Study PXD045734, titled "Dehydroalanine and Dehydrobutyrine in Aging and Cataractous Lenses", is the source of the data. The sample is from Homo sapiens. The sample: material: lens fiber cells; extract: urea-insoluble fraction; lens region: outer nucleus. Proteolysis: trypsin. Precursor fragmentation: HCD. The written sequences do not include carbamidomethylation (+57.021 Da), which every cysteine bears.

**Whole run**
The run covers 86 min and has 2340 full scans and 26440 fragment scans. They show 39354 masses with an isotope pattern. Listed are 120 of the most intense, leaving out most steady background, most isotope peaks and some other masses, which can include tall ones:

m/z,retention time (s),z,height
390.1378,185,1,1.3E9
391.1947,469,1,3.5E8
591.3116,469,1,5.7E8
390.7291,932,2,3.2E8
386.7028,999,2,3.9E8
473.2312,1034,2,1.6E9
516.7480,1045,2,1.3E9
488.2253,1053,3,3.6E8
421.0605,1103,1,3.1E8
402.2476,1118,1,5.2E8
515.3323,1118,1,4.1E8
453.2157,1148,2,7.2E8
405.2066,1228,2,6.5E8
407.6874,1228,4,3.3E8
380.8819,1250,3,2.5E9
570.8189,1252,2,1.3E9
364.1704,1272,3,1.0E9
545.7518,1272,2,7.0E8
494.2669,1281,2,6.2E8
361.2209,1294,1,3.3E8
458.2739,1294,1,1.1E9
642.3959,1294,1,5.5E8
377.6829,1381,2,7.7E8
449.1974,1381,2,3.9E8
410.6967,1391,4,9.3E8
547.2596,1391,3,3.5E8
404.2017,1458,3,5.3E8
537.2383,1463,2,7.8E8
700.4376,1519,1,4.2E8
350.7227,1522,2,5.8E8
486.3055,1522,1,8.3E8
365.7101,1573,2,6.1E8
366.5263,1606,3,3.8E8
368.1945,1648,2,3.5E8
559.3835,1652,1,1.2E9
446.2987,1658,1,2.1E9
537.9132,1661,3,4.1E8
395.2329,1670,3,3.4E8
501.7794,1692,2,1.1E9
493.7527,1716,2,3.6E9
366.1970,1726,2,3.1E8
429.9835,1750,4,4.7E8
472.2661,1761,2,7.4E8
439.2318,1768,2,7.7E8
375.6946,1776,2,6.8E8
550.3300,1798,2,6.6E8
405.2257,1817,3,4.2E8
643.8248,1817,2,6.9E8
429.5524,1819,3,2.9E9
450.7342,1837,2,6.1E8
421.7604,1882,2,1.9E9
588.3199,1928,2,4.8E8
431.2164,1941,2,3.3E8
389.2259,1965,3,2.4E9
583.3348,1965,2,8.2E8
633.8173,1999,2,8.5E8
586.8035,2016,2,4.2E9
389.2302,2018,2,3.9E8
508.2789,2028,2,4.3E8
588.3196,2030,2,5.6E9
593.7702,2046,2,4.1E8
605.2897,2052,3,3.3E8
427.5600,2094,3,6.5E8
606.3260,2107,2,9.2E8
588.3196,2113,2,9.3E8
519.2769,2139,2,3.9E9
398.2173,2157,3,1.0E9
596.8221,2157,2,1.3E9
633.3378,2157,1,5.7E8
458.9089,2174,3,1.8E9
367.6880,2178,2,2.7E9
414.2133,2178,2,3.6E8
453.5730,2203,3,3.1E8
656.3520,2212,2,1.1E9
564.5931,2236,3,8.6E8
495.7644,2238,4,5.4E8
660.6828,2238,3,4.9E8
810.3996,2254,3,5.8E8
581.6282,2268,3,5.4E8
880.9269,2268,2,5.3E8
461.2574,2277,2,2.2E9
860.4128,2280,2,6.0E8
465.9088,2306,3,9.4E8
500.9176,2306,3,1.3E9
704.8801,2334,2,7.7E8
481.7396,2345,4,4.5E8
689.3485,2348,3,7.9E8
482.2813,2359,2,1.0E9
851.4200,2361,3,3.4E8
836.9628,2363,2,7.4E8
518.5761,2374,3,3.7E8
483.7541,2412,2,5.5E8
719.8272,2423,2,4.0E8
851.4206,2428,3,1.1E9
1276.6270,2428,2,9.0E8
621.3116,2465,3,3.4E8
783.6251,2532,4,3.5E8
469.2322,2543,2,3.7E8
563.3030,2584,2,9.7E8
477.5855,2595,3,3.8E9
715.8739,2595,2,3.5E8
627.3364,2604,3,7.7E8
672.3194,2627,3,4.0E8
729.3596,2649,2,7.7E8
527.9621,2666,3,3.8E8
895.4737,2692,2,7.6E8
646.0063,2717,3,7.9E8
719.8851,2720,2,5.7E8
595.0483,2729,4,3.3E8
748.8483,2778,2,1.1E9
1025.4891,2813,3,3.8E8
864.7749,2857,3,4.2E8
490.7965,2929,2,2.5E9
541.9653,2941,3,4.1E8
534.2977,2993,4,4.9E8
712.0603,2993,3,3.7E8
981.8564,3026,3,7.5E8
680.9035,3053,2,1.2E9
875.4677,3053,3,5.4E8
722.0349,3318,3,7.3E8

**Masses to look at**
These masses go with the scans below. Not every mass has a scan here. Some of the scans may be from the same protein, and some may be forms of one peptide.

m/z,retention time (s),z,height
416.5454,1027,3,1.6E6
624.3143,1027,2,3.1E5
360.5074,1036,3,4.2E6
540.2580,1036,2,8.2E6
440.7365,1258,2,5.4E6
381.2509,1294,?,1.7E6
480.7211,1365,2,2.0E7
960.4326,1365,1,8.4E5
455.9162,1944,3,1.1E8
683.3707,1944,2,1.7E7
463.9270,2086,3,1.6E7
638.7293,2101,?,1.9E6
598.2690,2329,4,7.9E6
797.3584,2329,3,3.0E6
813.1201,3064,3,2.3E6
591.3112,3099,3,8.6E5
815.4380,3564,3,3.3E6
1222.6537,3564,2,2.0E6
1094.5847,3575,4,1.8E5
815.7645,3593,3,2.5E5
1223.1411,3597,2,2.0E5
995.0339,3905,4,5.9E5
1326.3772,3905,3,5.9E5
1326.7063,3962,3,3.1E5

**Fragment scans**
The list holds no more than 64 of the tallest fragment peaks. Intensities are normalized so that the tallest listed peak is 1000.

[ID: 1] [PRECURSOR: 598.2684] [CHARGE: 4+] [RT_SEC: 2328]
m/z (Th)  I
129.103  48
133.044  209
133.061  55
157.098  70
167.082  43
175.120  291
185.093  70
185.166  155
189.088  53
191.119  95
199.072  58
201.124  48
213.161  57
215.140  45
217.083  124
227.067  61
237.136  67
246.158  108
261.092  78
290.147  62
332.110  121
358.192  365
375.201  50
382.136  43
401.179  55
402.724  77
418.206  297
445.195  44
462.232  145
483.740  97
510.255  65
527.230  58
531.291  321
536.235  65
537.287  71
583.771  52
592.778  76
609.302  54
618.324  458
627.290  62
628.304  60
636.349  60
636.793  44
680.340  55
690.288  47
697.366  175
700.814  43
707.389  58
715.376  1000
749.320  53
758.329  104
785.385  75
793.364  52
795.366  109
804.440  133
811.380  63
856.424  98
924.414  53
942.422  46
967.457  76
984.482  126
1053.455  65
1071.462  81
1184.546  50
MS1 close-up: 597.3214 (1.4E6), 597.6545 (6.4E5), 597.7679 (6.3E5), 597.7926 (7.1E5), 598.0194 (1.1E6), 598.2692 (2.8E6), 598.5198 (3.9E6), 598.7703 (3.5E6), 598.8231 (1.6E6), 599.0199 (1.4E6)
Plausible peptides: {"EDHKGLMMELSEDCPSIQDR": 0.99}
Source protein: Gamma-crystallin C (CRYGC, P07315)
Fragment matches: y1 +R (175.120); y2 +D (290.147); y3 +Q (418.206); y4 +I (531.291); y5 +S (618.324); y6 +P (715.376); y6++ (358.192); b3 +EDH (382.136); b6 +KGL (680.340); b7 +M (811.380); b8 +M (942.422); b9 +E (1071.462); b9++ (536.235); b10 +L (1184.546); b10++ (592.778); b12++ +SE (700.814); b13++ +D (758.329); y3-NH3 (401.179); y6-H2O (697.366); b2-H2O (227.067); b7-H2O (793.364); b8-H2O (924.414); b9-H2O (1053.455); b9-H2O++ (527.230); b10-H2O++ (583.771); b11-H2O++ (627.290); b13-H2O++ (749.320); a2 (217.083); PS-CO internal (157.098); PS-H2O internal (167.082); PS internal (185.093); LS internal (201.124); ME internal (261.092); SED internal (332.110); LSED internal (445.195); immonium C(cam) (133.044)

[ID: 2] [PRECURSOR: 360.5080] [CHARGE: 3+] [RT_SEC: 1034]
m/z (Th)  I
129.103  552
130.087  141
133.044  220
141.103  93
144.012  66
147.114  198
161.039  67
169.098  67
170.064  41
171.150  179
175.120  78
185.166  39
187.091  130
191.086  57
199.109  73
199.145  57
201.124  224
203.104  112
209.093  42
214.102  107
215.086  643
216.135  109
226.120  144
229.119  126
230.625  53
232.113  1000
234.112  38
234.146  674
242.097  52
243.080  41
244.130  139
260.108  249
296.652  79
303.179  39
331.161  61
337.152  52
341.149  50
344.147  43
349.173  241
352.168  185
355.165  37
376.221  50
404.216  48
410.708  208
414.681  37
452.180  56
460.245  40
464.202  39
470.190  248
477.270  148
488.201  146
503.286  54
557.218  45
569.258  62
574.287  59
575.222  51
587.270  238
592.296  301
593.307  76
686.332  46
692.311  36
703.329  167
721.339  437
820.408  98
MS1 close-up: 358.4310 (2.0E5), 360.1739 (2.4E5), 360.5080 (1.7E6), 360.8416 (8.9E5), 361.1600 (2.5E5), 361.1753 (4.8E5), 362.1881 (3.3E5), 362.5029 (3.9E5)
Plausible peptides: {"CVVEDKN[Deamidated]SK": 0.99}
Source protein: Limbic system-associated membrane protein (LSAMP, Q13449)
Fragment matches: y1 +K (147.114); y2 +S (234.146); y3 +N[Deamidated] (349.173); y4 +K (477.270); y5 +D (592.296); y5++ (296.652); y6 +E (721.339); y7 +V (820.408); y7++ (410.708); y8++ +V (460.245); b2 +CV (260.108); y1-H2O (129.103); y1-NH3 (130.087); y2-H2O (216.135); y3-H2O (331.161); y4-NH3++ (230.625); y5-H2O (574.287); y6-H2O (703.329); y6-H2O++ (352.168); b2-H2O (242.097); b7-H2O++ (414.681); a1 (133.044); a2 (232.113); VV-CO internal (171.150); VV internal (199.145); VE-CO internal (201.124); VE internal (229.119); DK internal (244.130); VED internal (344.147); EDKN[Deamidated] internal (488.201)

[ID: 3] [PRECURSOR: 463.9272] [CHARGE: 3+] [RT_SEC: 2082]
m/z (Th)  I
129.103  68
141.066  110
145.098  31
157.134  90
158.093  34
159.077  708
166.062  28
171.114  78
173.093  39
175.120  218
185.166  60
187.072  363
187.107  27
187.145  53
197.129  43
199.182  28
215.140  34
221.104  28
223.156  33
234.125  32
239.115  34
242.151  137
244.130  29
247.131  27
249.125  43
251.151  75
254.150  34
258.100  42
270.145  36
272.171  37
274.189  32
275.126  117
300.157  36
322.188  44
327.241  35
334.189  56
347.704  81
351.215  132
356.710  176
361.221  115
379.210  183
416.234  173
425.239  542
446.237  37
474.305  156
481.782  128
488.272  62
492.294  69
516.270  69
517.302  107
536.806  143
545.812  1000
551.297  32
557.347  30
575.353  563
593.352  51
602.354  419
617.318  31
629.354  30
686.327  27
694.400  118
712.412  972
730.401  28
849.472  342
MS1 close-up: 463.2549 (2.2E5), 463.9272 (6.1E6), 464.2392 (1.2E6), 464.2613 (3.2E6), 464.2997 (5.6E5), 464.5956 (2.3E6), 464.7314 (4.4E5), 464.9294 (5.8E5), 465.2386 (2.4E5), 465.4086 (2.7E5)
Plausible peptides: {"N[Deamidated]ALGAIHHTISVR": 0.98}
Source protein: Neuronal cell adhesion molecule (NRCAM, Q92823)
Fragment matches: y1 +R (175.120); y2 +V (274.189); y3 +S (361.221); y4 +I (474.305); y5 +T (575.353); y6 +H (712.412); y6++ (356.710); y7 +H (849.472); y7++ (425.239); y8++ +I (481.782); y9++ +A (517.302); y10++ +G (545.812); y11++ +L (602.354); b2 +N[Deamidated]A (187.072); b3 +L (300.157); y1-NH3 (158.093); y5-H2O (557.347); y6-H2O (694.400); y6-H2O++ (347.704); y7-H2O++ (416.234); y10-H2O++ (536.806); y11-H2O++ (593.352); y12-NH3++ (629.354); a2 (159.077); LG internal (171.114); SV internal (187.107); TI-CO internal (187.145); TI-H2O internal (197.129); TI internal (215.140); HT-H2O internal (221.104); IH-CO internal (223.156); HT internal (239.115); ALG internal (242.151); HH-CO internal (247.131); IH internal (251.151); HH internal (275.126); AIH internal (322.188); GAIH internal (379.210)

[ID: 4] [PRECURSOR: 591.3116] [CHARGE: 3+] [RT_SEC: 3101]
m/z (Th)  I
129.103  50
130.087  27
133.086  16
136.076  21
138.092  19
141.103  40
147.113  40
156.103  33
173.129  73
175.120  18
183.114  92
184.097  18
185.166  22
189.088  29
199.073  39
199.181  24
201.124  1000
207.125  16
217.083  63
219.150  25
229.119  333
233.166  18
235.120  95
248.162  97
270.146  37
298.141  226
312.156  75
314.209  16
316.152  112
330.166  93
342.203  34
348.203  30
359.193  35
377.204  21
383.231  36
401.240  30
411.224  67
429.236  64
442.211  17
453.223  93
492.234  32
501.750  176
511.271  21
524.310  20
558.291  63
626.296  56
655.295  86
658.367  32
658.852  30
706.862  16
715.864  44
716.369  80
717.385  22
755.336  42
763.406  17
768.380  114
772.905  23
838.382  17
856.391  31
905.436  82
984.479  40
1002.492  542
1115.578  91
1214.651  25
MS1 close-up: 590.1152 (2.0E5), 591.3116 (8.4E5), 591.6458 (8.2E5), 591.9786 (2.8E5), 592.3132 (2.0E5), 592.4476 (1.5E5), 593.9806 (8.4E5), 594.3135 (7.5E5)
Plausible peptides: {"DLLDTVLPHLYN[Deamidated]ETK": 0.99}
Source protein: Cullin-associated NEDD8-dissociated protein 1 (CAND1, Q86VP6)
Fragment matches: y1 +K (147.113); y2 +T (248.162); y3 +E (377.204); y4 +N[Deamidated] (492.234); y5 +Y (655.295); y6 +L (768.380); y7 +H (905.436); y7++ (453.223); y8 +P (1002.492); y8++ (501.750); y9 +L (1115.578); y9++ (558.291); y10 +V (1214.651); y12++ +DT (715.864); b2 +DL (229.119); b3 +L (342.203); y1-H2O (129.103); y1-NH3 (130.087); y3-H2O (359.193); y8-H2O (984.479); y12-H2O++ (706.862); y13-H2O++ (763.406); a2 (201.124); a3 (314.209); DT-CO internal (189.088); DT-H2O internal (199.073); PH-CO internal (207.125); DT internal (217.083); PH internal (235.120); DTV-H2O internal (298.141); LDT-H2O internal (312.156); DTV internal (316.152); LDT internal (330.166); LPH internal (348.203); LDTV internal (429.236); PHLY internal (511.271); PHLYN[Deamidated] internal (626.296); PHLYN[Deamidated]E internal (755.336); immonium Y (136.076)

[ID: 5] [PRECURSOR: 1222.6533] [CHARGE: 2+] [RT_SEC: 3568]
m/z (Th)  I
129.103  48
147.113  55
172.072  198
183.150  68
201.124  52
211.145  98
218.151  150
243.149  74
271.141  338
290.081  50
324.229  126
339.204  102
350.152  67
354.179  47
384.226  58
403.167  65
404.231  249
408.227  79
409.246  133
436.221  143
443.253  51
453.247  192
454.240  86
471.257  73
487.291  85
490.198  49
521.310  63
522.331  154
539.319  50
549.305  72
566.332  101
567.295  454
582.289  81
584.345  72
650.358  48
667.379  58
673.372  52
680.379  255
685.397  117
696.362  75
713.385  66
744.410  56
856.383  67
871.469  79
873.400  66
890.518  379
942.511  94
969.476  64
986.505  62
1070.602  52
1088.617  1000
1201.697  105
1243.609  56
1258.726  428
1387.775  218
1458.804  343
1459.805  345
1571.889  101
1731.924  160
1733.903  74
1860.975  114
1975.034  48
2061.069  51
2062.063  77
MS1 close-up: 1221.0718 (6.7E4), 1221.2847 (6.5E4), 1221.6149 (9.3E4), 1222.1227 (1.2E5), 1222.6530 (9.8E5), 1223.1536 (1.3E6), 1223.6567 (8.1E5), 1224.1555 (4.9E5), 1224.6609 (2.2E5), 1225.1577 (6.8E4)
Plausible peptides: {"GNVLSLECIAEGLPTPIIYWAK": 0.99}
Source protein: Neuronal cell adhesion molecule (NRCAM, Q92823)
Fragment matches: y1 +K (147.113); y2 +A (218.151); y3 +W (404.231); y4 +Y (567.295); y5 +I (680.379); y7 +PI (890.518); y9 +PT (1088.617); y10 +L (1201.697); y11 +G (1258.726); y12 +E (1387.775); y13 +A (1458.804); y14 +I (1571.889); y15 +C (1731.924); y16 +E (1860.975); y18 +SL (2061.069); b2 +GN (172.072); b3 +V (271.141); b4 +L (384.226); b5 +S (471.257); b6 +L (584.345); b7 +E (713.385); b9 +CI (986.505); b12 +AEG (1243.609); y1-H2O (129.103); y2-NH3 (201.124); y9-H2O (1070.602); b5-H2O (453.247); b6-H2O (566.332); b7-NH3 (696.362); b8-NH3 (856.383); b9-NH3 (969.476); a3 (243.149); LP-CO internal (183.150); LP internal (211.145); EC internal (290.081); PII internal (324.229); YW internal (350.152); LEC internal (403.167); LPTP internal (409.246); LSLE internal (443.253); PIIY internal (487.291); SLEC internal (490.198); PTPII internal (522.331); PIIYW internal (673.372); PTPIIY internal (685.397); PIIYWA internal (744.410); y13 iso1 (1459.805); y18 iso1 (2062.063)

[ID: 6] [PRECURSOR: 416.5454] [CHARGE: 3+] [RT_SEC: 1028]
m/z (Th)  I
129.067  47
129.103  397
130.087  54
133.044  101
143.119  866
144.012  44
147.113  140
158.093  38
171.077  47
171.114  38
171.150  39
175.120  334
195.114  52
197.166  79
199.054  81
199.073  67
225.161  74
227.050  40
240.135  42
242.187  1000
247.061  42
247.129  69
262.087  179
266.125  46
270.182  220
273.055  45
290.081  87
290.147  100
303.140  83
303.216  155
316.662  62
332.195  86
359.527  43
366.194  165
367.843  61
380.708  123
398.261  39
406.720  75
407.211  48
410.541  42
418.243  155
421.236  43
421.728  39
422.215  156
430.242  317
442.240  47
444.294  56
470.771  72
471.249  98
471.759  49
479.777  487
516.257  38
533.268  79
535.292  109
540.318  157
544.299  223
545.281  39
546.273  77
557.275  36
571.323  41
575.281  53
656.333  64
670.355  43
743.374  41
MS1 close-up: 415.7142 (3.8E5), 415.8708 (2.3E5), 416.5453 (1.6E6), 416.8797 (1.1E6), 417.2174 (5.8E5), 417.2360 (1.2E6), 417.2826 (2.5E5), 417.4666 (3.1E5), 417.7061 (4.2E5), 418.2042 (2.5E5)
Plausible peptides: {"CEVVARN[Deamidated]DRK": 0.99}
Source protein: Junctional adhesion molecule C (JAM3, Q9BX67)
Fragment matches: y1 +K (147.113); y2 +R (303.216); y3 +D (418.243); y4 +N[Deamidated] (533.268); y6++ +AR (380.708); y7++ +V (430.242); y8++ +V (479.777); y9++ +E (544.299); b2 +CE (290.081); y1-H2O (129.103); y1-NH3 (130.087); y7-H2O++ (421.236); y7-NH3++ (421.728); y8-H2O++ (470.771); y9-H2O++ (535.292); a1 (133.044); a2 (262.087); precursor-H2O+++ (410.541); VVA internal (270.182); VARN[Deamidated] internal (442.240)

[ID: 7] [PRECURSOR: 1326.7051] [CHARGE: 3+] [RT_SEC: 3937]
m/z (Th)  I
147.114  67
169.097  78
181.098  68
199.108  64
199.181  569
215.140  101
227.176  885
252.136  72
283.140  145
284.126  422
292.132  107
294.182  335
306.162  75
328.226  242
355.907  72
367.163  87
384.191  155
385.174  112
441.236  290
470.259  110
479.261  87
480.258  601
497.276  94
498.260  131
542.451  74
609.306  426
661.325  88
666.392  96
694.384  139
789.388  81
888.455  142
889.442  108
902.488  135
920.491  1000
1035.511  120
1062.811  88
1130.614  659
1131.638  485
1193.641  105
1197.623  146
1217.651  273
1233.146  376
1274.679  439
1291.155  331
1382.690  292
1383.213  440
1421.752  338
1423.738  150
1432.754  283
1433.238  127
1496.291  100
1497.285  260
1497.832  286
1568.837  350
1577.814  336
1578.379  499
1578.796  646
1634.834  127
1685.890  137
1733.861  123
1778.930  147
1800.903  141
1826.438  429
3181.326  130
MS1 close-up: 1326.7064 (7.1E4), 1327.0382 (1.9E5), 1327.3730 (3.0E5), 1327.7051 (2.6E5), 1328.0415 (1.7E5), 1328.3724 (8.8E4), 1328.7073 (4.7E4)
Plausible peptides: {"ILTPANTLYQVIAN[Deamidated]RPALLDCAFFGSPLPTIEWFK": 0.70, "ILTPANTLYQ[Deamidated]VIANRPALLDCAFFGSPLPTIEWFK": 0.15}
Localization is not certain.
Source protein: Neuronal cell adhesion molecule (NRCAM, Q92823)
Fragment matches (best match): y1 +K (147.114); y2 +F (294.182); y3 +W (480.258); y4 +E (609.306); y7 +PTI (920.491); y9 +PL (1130.614); y10 +S (1217.651); y11 +G (1274.679); y12 +F (1421.752); y13 +F (1568.837); y21++ (1233.146); y24++ +IAN[Deamidated] (1382.690); y26++ +QV (1496.291); y27++ +Y (1577.814); b2 +IL (227.176); b3 +T (328.226); y7-H2O (902.488); y25-NH3++ (1423.738); b7-NH3 (694.384); a2 (199.181); PA internal (169.097); TP-H2O internal (181.098); TP internal (199.108); LT internal (215.140); PAN internal (283.140); YQ internal (292.132); TPAN internal (384.191); PTIE internal (441.236); PANTL internal (497.276)

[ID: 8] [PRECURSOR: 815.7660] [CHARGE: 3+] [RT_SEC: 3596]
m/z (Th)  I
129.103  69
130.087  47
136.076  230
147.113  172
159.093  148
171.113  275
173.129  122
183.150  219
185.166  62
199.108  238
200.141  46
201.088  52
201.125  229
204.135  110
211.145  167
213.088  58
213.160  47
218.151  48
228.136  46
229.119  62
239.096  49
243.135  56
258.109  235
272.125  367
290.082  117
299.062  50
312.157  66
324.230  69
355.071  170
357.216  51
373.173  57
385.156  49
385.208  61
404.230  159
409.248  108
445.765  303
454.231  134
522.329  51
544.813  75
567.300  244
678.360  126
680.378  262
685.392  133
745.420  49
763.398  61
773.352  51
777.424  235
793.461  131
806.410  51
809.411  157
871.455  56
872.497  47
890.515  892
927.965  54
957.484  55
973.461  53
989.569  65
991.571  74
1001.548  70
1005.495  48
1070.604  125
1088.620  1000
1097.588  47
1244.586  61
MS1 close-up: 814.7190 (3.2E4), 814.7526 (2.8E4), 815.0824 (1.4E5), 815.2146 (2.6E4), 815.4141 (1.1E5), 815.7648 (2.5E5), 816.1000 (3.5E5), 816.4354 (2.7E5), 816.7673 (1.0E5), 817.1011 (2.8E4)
Against scan 5, the neutral mass is about 0.98 Da heavier. The peaks in common include that scan's y1, y2, y3, y4, y5, y7 and y9. Shifted by that mass: that scan's b3 to 272.125, b4 to 385.208, b12 to 1244.586.
Plausible peptides: {"GN[Deamidated]VLSLECIAEGLPTPIIYWAK": 0.95}
Source protein: Neuronal cell adhesion molecule (NRCAM, Q92823)
Fragment matches: y1 +K (147.113); y2 +A (218.151); y3 +W (404.230); y4 +Y (567.300); y5 +I (680.378); y6 +I (793.461); y7 +P (890.515); y7++ (445.765); y8 +T (991.571); y9 +P (1088.620); y9++ (544.813); b3 +GN[Deamidated]V (272.125); b4 +L (385.208); b12 (1244.586); y1-H2O (129.103); y1-NH3 (130.087); y2-H2O (200.141); y2-NH3 (201.125); y9-H2O (1070.604); b5-H2O (454.231); a4 (357.216); GL internal (171.113); LP-CO internal (183.150); VL-CO internal (185.166); PT internal (199.108); AE internal (201.088); LP internal (211.145); VL internal (213.160); LE internal (243.135); AEG internal (258.109); EC internal (290.082); PII internal (324.230); LPTP internal (409.248); PTPII internal (522.329); PTPIIY internal (685.392); immonium Y (136.076); immonium W (159.093)

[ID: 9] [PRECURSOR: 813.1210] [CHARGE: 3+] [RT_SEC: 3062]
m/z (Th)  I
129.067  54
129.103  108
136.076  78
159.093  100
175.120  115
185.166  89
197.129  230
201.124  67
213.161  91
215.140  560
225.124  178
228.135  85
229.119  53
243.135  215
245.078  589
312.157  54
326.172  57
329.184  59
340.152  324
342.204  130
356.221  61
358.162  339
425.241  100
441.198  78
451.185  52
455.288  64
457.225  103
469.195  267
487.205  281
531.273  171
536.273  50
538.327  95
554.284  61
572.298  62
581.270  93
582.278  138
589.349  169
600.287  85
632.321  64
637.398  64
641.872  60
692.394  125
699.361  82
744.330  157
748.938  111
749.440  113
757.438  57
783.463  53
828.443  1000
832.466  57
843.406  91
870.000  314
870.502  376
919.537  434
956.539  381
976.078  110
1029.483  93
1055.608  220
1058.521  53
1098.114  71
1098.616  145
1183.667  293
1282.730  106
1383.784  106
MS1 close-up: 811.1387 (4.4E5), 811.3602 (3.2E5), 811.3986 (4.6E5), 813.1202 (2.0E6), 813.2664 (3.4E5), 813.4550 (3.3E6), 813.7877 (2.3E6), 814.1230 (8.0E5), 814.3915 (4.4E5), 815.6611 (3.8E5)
Plausible peptides: {"EIDEIVIELTVQVKPVTPVCR": 0.99}
Source protein: Junctional adhesion molecule C (JAM3, Q9BX67)
Fragment matches: y1 +R (175.120); y4 +PVC (531.273); y5 +T (632.321); y7 +PV (828.443); y8 +K (956.539); y9 +V (1055.608); y10 +Q (1183.667); y11 +V (1282.730); y11++ (641.872); y12 +T (1383.784); y12++ (692.394); y13++ +L (748.938); y15++ +IE (870.000); y16++ +V (919.537); y17++ +I (976.078); y19++ +DE (1098.114); b2 +EI (243.135); b3 +D (358.162); b4 +E (487.205); b5 +I (600.287); b6 +V (699.361); b2-H2O (225.124); b3-H2O (340.152); b4-H2O (469.195); b5-H2O (582.278); a2 (215.140); a5 (572.298); IV-CO internal (185.166); PV internal (197.129); TV internal (201.124); IV internal (213.161); VQ internal (228.135); ID internal (229.119); DE internal (245.078); TVQ internal (329.184); EIV internal (342.204); IEL internal (356.221); EIVI internal (455.288); y13++ iso1 (749.440); y15++ iso1 (870.502); y19++ iso1 (1098.616)

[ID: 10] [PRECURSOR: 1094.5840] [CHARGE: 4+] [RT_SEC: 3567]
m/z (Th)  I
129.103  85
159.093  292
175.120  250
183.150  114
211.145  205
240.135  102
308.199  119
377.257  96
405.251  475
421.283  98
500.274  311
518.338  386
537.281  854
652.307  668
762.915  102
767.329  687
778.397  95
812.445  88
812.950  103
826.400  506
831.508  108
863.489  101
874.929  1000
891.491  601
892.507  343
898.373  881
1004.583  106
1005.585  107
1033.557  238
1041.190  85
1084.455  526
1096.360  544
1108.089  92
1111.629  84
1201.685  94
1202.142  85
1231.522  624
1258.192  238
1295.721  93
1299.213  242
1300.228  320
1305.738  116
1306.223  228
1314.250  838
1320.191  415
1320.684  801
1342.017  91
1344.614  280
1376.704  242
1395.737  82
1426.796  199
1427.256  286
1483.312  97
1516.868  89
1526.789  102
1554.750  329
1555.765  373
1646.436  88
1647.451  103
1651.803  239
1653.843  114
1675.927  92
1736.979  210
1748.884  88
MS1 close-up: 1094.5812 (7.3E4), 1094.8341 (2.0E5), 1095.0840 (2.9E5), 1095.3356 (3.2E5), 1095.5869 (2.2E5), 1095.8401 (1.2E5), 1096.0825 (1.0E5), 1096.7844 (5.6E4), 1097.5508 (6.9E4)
Plausible peptides: {"EKLEPITLQSGQSLVLPCRPPIGLPPPIIFWMDN[Deamidated]SFQR": 0.85}
Source protein: Neuronal cell adhesion molecule (NRCAM, Q92823)
Fragment matches: y1 +R (175.120); y4 +SFQ (537.281); y5 +N[Deamidated] (652.307); y6 +D (767.329); y7 +M (898.373); y8 +W (1084.455); y9 +F (1231.522); y10 +I (1344.614); y12 +PI (1554.750); y13 +P (1651.803); y13++ (826.400); y14++ +P (874.929); y22++ (1320.191); y23++ +L (1376.704); b4 (500.274); b14++ (762.915); b15++ +V (812.445); b16 +L (1736.979); b24++ (1314.250); b30++ (1646.436); y29-NH3++ (1653.843); b2-H2O (240.135); b24-NH3++ (1305.738); PI-CO internal (183.150); PI internal (211.145); PPI internal (308.199); LPPP internal (405.251); PPII internal (421.283); PPPII internal (518.338); immonium W (159.093); b15++ iso1 (812.950); y22++ iso1 (1320.684); y12 iso1 (1555.765)

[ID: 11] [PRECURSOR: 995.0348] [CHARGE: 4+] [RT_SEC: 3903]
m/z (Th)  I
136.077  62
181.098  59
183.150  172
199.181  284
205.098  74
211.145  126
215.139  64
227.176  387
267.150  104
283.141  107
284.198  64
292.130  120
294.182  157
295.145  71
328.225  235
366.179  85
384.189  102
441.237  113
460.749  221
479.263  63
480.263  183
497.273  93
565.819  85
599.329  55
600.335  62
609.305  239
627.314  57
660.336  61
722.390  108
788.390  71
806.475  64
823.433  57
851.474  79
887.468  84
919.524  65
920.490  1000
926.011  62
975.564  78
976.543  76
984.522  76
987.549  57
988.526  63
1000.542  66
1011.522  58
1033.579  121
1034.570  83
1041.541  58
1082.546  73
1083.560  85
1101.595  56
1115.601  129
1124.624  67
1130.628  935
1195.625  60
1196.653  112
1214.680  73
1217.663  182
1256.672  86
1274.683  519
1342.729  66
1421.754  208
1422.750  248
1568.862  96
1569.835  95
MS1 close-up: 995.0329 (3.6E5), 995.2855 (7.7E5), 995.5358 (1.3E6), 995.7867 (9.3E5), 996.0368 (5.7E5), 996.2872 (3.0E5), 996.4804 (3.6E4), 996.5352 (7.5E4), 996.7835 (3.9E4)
Plausible peptides: {"ILTPANTLYQVIANRPALLDCAFFGSPLPTIEWFK": 0.99}
Source protein: Neuronal cell adhesion molecule (NRCAM, Q92823)
Fragment matches: y2 +FK (294.182); y3 +W (480.263); y4 +E (609.305); y5 +I (722.390); y6 +T (823.433); y7 +P (920.490); y7++ (460.749); y8 +L (1033.579); y9 +P (1130.628); y9++ (565.819); y10 +S (1217.663); y11 +G (1274.683); y12 +F (1421.754); b2 +IL (227.176); b3 +T (328.225); b9 (987.549); b11 +QV (1214.680); b18++ (975.564); y11-H2O (1256.672); y25-H2O++ (1422.750); b8-H2O (806.475); a2 (199.181); PL-CO internal (183.150); FG internal (205.098); PL internal (211.145); LT internal (215.139); FF-CO internal (267.150); PAN internal (283.141); VIA internal (284.198); YQ internal (292.130); FF internal (295.145); AFF internal (366.179); TPAN internal (384.189); PTIE internal (441.237); PANTL internal (497.273); PTIEW internal (627.314); PANTLY internal (660.336); immonium Y (136.077)

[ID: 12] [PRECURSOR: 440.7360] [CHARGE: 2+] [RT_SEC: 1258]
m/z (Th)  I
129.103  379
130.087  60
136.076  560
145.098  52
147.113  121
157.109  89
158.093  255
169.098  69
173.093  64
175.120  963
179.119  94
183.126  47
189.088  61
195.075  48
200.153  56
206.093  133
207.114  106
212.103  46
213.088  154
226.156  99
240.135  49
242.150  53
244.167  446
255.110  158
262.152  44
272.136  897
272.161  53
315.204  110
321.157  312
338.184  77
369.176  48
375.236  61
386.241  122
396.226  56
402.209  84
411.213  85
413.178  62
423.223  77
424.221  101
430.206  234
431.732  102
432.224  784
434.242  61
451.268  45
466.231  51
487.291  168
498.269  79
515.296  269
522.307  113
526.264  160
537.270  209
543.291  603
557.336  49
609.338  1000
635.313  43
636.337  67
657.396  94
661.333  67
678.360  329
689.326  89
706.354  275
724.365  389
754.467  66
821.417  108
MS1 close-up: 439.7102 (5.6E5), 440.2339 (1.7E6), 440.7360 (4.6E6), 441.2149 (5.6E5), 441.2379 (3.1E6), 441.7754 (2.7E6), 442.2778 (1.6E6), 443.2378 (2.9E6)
Plausible peptides: {"RDSALYR": 0.99}
Source protein: Junctional adhesion molecule C (JAM3, Q9BX67)
Fragment matches: y1 +R (175.120); y2 +Y (338.184); y3 +L (451.268); y4 +A (522.307); y5 +S (609.338); y6 +D (724.365); b2 +RD (272.136); b4 +SA (430.206); b5 +L (543.291); b6 +Y (706.354); y1-H2O (157.109); y1-NH3 (158.093); y2-NH3 (321.157); y3-NH3 (434.242); b2-NH3 (255.110); b4-NH3 (413.178); b5-NH3 (526.264); b6-NH3 (689.326); a4 (402.209); a5 (515.296); a6 (678.360); precursor-H2O++ (431.732); precursor-NH3++ (432.224); SAL internal (272.161); immonium Y (136.076)

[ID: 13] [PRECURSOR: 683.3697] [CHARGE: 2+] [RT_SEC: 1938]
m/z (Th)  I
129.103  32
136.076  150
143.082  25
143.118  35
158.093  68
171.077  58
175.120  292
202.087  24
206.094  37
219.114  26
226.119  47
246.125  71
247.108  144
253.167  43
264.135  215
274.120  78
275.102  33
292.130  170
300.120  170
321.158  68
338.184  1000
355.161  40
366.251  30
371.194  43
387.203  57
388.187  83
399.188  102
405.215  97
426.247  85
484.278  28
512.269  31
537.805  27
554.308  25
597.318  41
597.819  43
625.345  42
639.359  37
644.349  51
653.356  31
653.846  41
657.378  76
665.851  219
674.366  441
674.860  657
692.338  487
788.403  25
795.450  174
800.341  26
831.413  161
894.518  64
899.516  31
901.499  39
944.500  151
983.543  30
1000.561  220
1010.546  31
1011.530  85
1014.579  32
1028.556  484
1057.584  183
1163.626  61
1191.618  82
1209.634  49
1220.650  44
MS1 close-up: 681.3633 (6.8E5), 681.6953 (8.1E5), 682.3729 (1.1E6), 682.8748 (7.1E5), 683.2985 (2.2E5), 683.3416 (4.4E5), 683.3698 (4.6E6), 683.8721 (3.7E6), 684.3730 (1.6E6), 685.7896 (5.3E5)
Plausible peptides: {"QYLLRPQEYR": 0.99}
Source protein: Gamma-crystallin C (CRYGC, P07315)
Fragment matches: y1 +R (175.120); y2 +Y (338.184); y5 +PQE (692.338); y8++ +LLR (537.805); b2 +QY (292.130); b3 +L (405.215); b7 (899.516); b8 +E (1028.556); b9 +Y (1191.618); y1-NH3 (158.093); y2-NH3 (321.158); y6-NH3 (831.413); y7-NH3 (944.500); y8-NH3 (1057.584); y9-NH3 (1220.650); b2-H2O (274.120); b2-NH3 (275.102); b3-H2O (387.203); b3-NH3 (388.187); b5-NH3 (657.378); b8-H2O (1010.546); b8-NH3 (1011.530); a2 (264.135); a8 (1000.561); a9 (1163.626); precursor-H2O++ (674.366); precursor-NH3++ (674.860); PQ internal (226.119); PQE internal (355.161); immonium Y (136.076)

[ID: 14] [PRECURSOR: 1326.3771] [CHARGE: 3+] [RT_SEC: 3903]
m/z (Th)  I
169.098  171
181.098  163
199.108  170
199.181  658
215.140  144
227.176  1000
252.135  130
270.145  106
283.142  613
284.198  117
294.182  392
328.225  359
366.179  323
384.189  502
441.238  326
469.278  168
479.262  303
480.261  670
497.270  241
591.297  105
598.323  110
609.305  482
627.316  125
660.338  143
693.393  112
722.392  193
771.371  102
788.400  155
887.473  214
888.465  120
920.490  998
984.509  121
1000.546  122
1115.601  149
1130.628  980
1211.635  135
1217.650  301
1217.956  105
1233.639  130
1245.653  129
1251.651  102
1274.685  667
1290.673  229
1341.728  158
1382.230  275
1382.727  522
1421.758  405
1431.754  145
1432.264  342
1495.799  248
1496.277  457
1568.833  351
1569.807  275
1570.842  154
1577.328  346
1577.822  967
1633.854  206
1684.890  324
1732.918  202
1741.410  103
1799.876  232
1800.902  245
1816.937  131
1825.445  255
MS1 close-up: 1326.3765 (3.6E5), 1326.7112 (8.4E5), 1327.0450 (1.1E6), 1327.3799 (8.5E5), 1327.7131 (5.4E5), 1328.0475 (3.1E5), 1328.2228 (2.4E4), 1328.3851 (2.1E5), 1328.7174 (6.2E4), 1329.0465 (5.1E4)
Same neutral mass as scan 11, at another charge and at about the same time. Shared peaks include that scan's y3, y4, y5, y7, y9, y10, y11 and y12.
Plausible peptides: {"ILTPANTLYQVIANRPALLDCAFFGSPLPTIEWFK": 0.99}
Source protein: Neuronal cell adhesion molecule (NRCAM, Q92823)
Fragment matches: y2 +FK (294.182); y3 +W (480.261); y4 +E (609.305); y5 +I (722.392); y7 +PT (920.490); y9 +PL (1130.628); y10 +S (1217.650); y11 +G (1274.685); y12 +F (1421.758); y13 +F (1568.833); y15 +CA (1799.876); y24++ (1382.230); y25++ +V (1431.754); y26++ +Q (1495.799); y27++ +Y (1577.328); y28++ +L (1633.854); y30++ +NT (1741.410); y32++ +PA (1825.445); b2 +IL (227.176); b3 +T (328.225); b10 (1115.601); b29++ (1577.822); b31++ +TI (1684.890); y4-H2O (591.297); y30-NH3++ (1732.918); y32-NH3++ (1816.937); b7-H2O (693.393); a2 (199.181); PA internal (169.098); TP-H2O internal (181.098); TP internal (199.108); LT internal (215.140); TPA-H2O internal (252.135); TPA internal (270.145); PAN internal (283.142); VIA internal (284.198); TPAN internal (384.189); PTIE internal (441.238); PANTL internal (497.270); PTIEW internal (627.316); PANTLY internal (660.338); y24++ iso1 (1382.727); y25++ iso1 (1432.264)

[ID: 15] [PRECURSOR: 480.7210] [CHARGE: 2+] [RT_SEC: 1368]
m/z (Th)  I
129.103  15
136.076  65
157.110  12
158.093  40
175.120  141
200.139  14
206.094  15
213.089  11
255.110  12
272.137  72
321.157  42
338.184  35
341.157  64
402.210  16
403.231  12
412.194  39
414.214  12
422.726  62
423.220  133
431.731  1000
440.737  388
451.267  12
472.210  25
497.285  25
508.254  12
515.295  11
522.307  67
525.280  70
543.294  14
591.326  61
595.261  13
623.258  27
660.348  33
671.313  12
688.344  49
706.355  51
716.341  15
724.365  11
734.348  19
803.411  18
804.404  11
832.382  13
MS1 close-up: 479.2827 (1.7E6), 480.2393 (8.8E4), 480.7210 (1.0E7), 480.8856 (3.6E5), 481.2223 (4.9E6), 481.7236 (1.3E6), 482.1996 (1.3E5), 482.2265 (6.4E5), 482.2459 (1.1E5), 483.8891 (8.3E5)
Compared with scan 12, the neutral mass is about 79.97 Da heavier. Recurring here: that scan's b2, y1, y2, y3 and y4. Shifted by that mass: scan 12's b5 to 623.258.
Plausible peptides: {"RDS[Phospho]ALYR": 0.99}
Source protein: Junctional adhesion molecule C (JAM3, Q9BX67)
Fragment matches: y1 +R (175.120); y2 +Y (338.184); y3 +L (451.267); y4 +A (522.307); b2 +RD (272.137); b5 +S[Phospho]AL (623.258); y1-H2O (157.110); y1-NH3 (158.093); y2-NH3 (321.157); y5-H3PO4 (591.326); y6-H3PO4 (706.355); b2-NH3 (255.110); b3-H3PO4 (341.157); b4-H3PO4 (412.194); b5-H3PO4 (525.280); b6-H3PO4 (688.344); a5 (595.261); precursor-H3PO4++ (431.731); precursor-NH3++ (472.210); immonium Y (136.076)

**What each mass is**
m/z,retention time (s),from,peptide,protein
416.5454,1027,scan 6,CEVVARN[Deamidated]DRK,JAM3
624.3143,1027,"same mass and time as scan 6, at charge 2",CEVVARN[Deamidated]DRK,JAM3
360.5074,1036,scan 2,CVVEDKN[Deamidated]SK,LSAMP
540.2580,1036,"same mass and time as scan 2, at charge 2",CVVEDKN[Deamidated]SK,LSAMP
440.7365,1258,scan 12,RDSALYR,JAM3
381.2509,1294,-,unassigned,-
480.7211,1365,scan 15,RDS[Phospho]ALYR,JAM3
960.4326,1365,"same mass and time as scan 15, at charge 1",RDS[Phospho]ALYR,JAM3
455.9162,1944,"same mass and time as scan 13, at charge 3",QYLLRPQEYR,CRYGC
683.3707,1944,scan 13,QYLLRPQEYR,CRYGC
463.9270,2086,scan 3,N[Deamidated]ALGAIHHTISVR,NRCAM
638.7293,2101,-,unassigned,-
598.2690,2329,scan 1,EDHKGLMMELSEDCPSIQDR,CRYGC
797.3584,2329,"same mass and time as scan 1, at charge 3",EDHKGLMMELSEDCPSIQDR,CRYGC
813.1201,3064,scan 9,EIDEIVIELTVQVKPVTPVCR,JAM3
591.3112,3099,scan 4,DLLDTVLPHLYN[Deamidated]ETK,CAND1
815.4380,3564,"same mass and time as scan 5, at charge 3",GNVLSLECIAEGLPTPIIYWAK,NRCAM
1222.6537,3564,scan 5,GNVLSLECIAEGLPTPIIYWAK,NRCAM
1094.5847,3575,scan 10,EKLEPITLQSGQSLVLPCRPPIGLPPPIIFWMDN[Deamidated]SFQR,NRCAM
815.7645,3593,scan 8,GN[Deamidated]VLSLECIAEGLPTPIIYWAK,NRCAM
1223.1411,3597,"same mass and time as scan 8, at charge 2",GN[Deamidated]VLSLECIAEGLPTPIIYWAK,NRCAM
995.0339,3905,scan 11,ILTPANTLYQVIANRPALLDCAFFGSPLPTIEWFK,NRCAM
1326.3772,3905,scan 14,ILTPANTLYQVIANRPALLDCAFFGSPLPTIEWFK,NRCAM
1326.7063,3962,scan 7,ILTPANTLYQVIAN[Deamidated]RPALLDCAFFGSPLPTIEWFK (site uncertain),NRCAM

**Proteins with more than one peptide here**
- Scans 1 and 13: 2 peptides of Gamma-crystallin C (CRYGC, P07315). These scans cover residues 96-115 and 143-152 of its 174 residues.
- Scans 3, 5, 7, 8, 10, 11 and 14: 4 peptides of Neuronal cell adhesion molecule (NRCAM, Q92823). These scans cover residues 150-187, 285-306, 344-356 and 456-490 of its 1304 residues.
- Scans 6, 9, 12 and 15: 3 peptides of Junctional adhesion molecule C (JAM3, Q9BX67). These scans cover residues 108-145 of its 310 residues.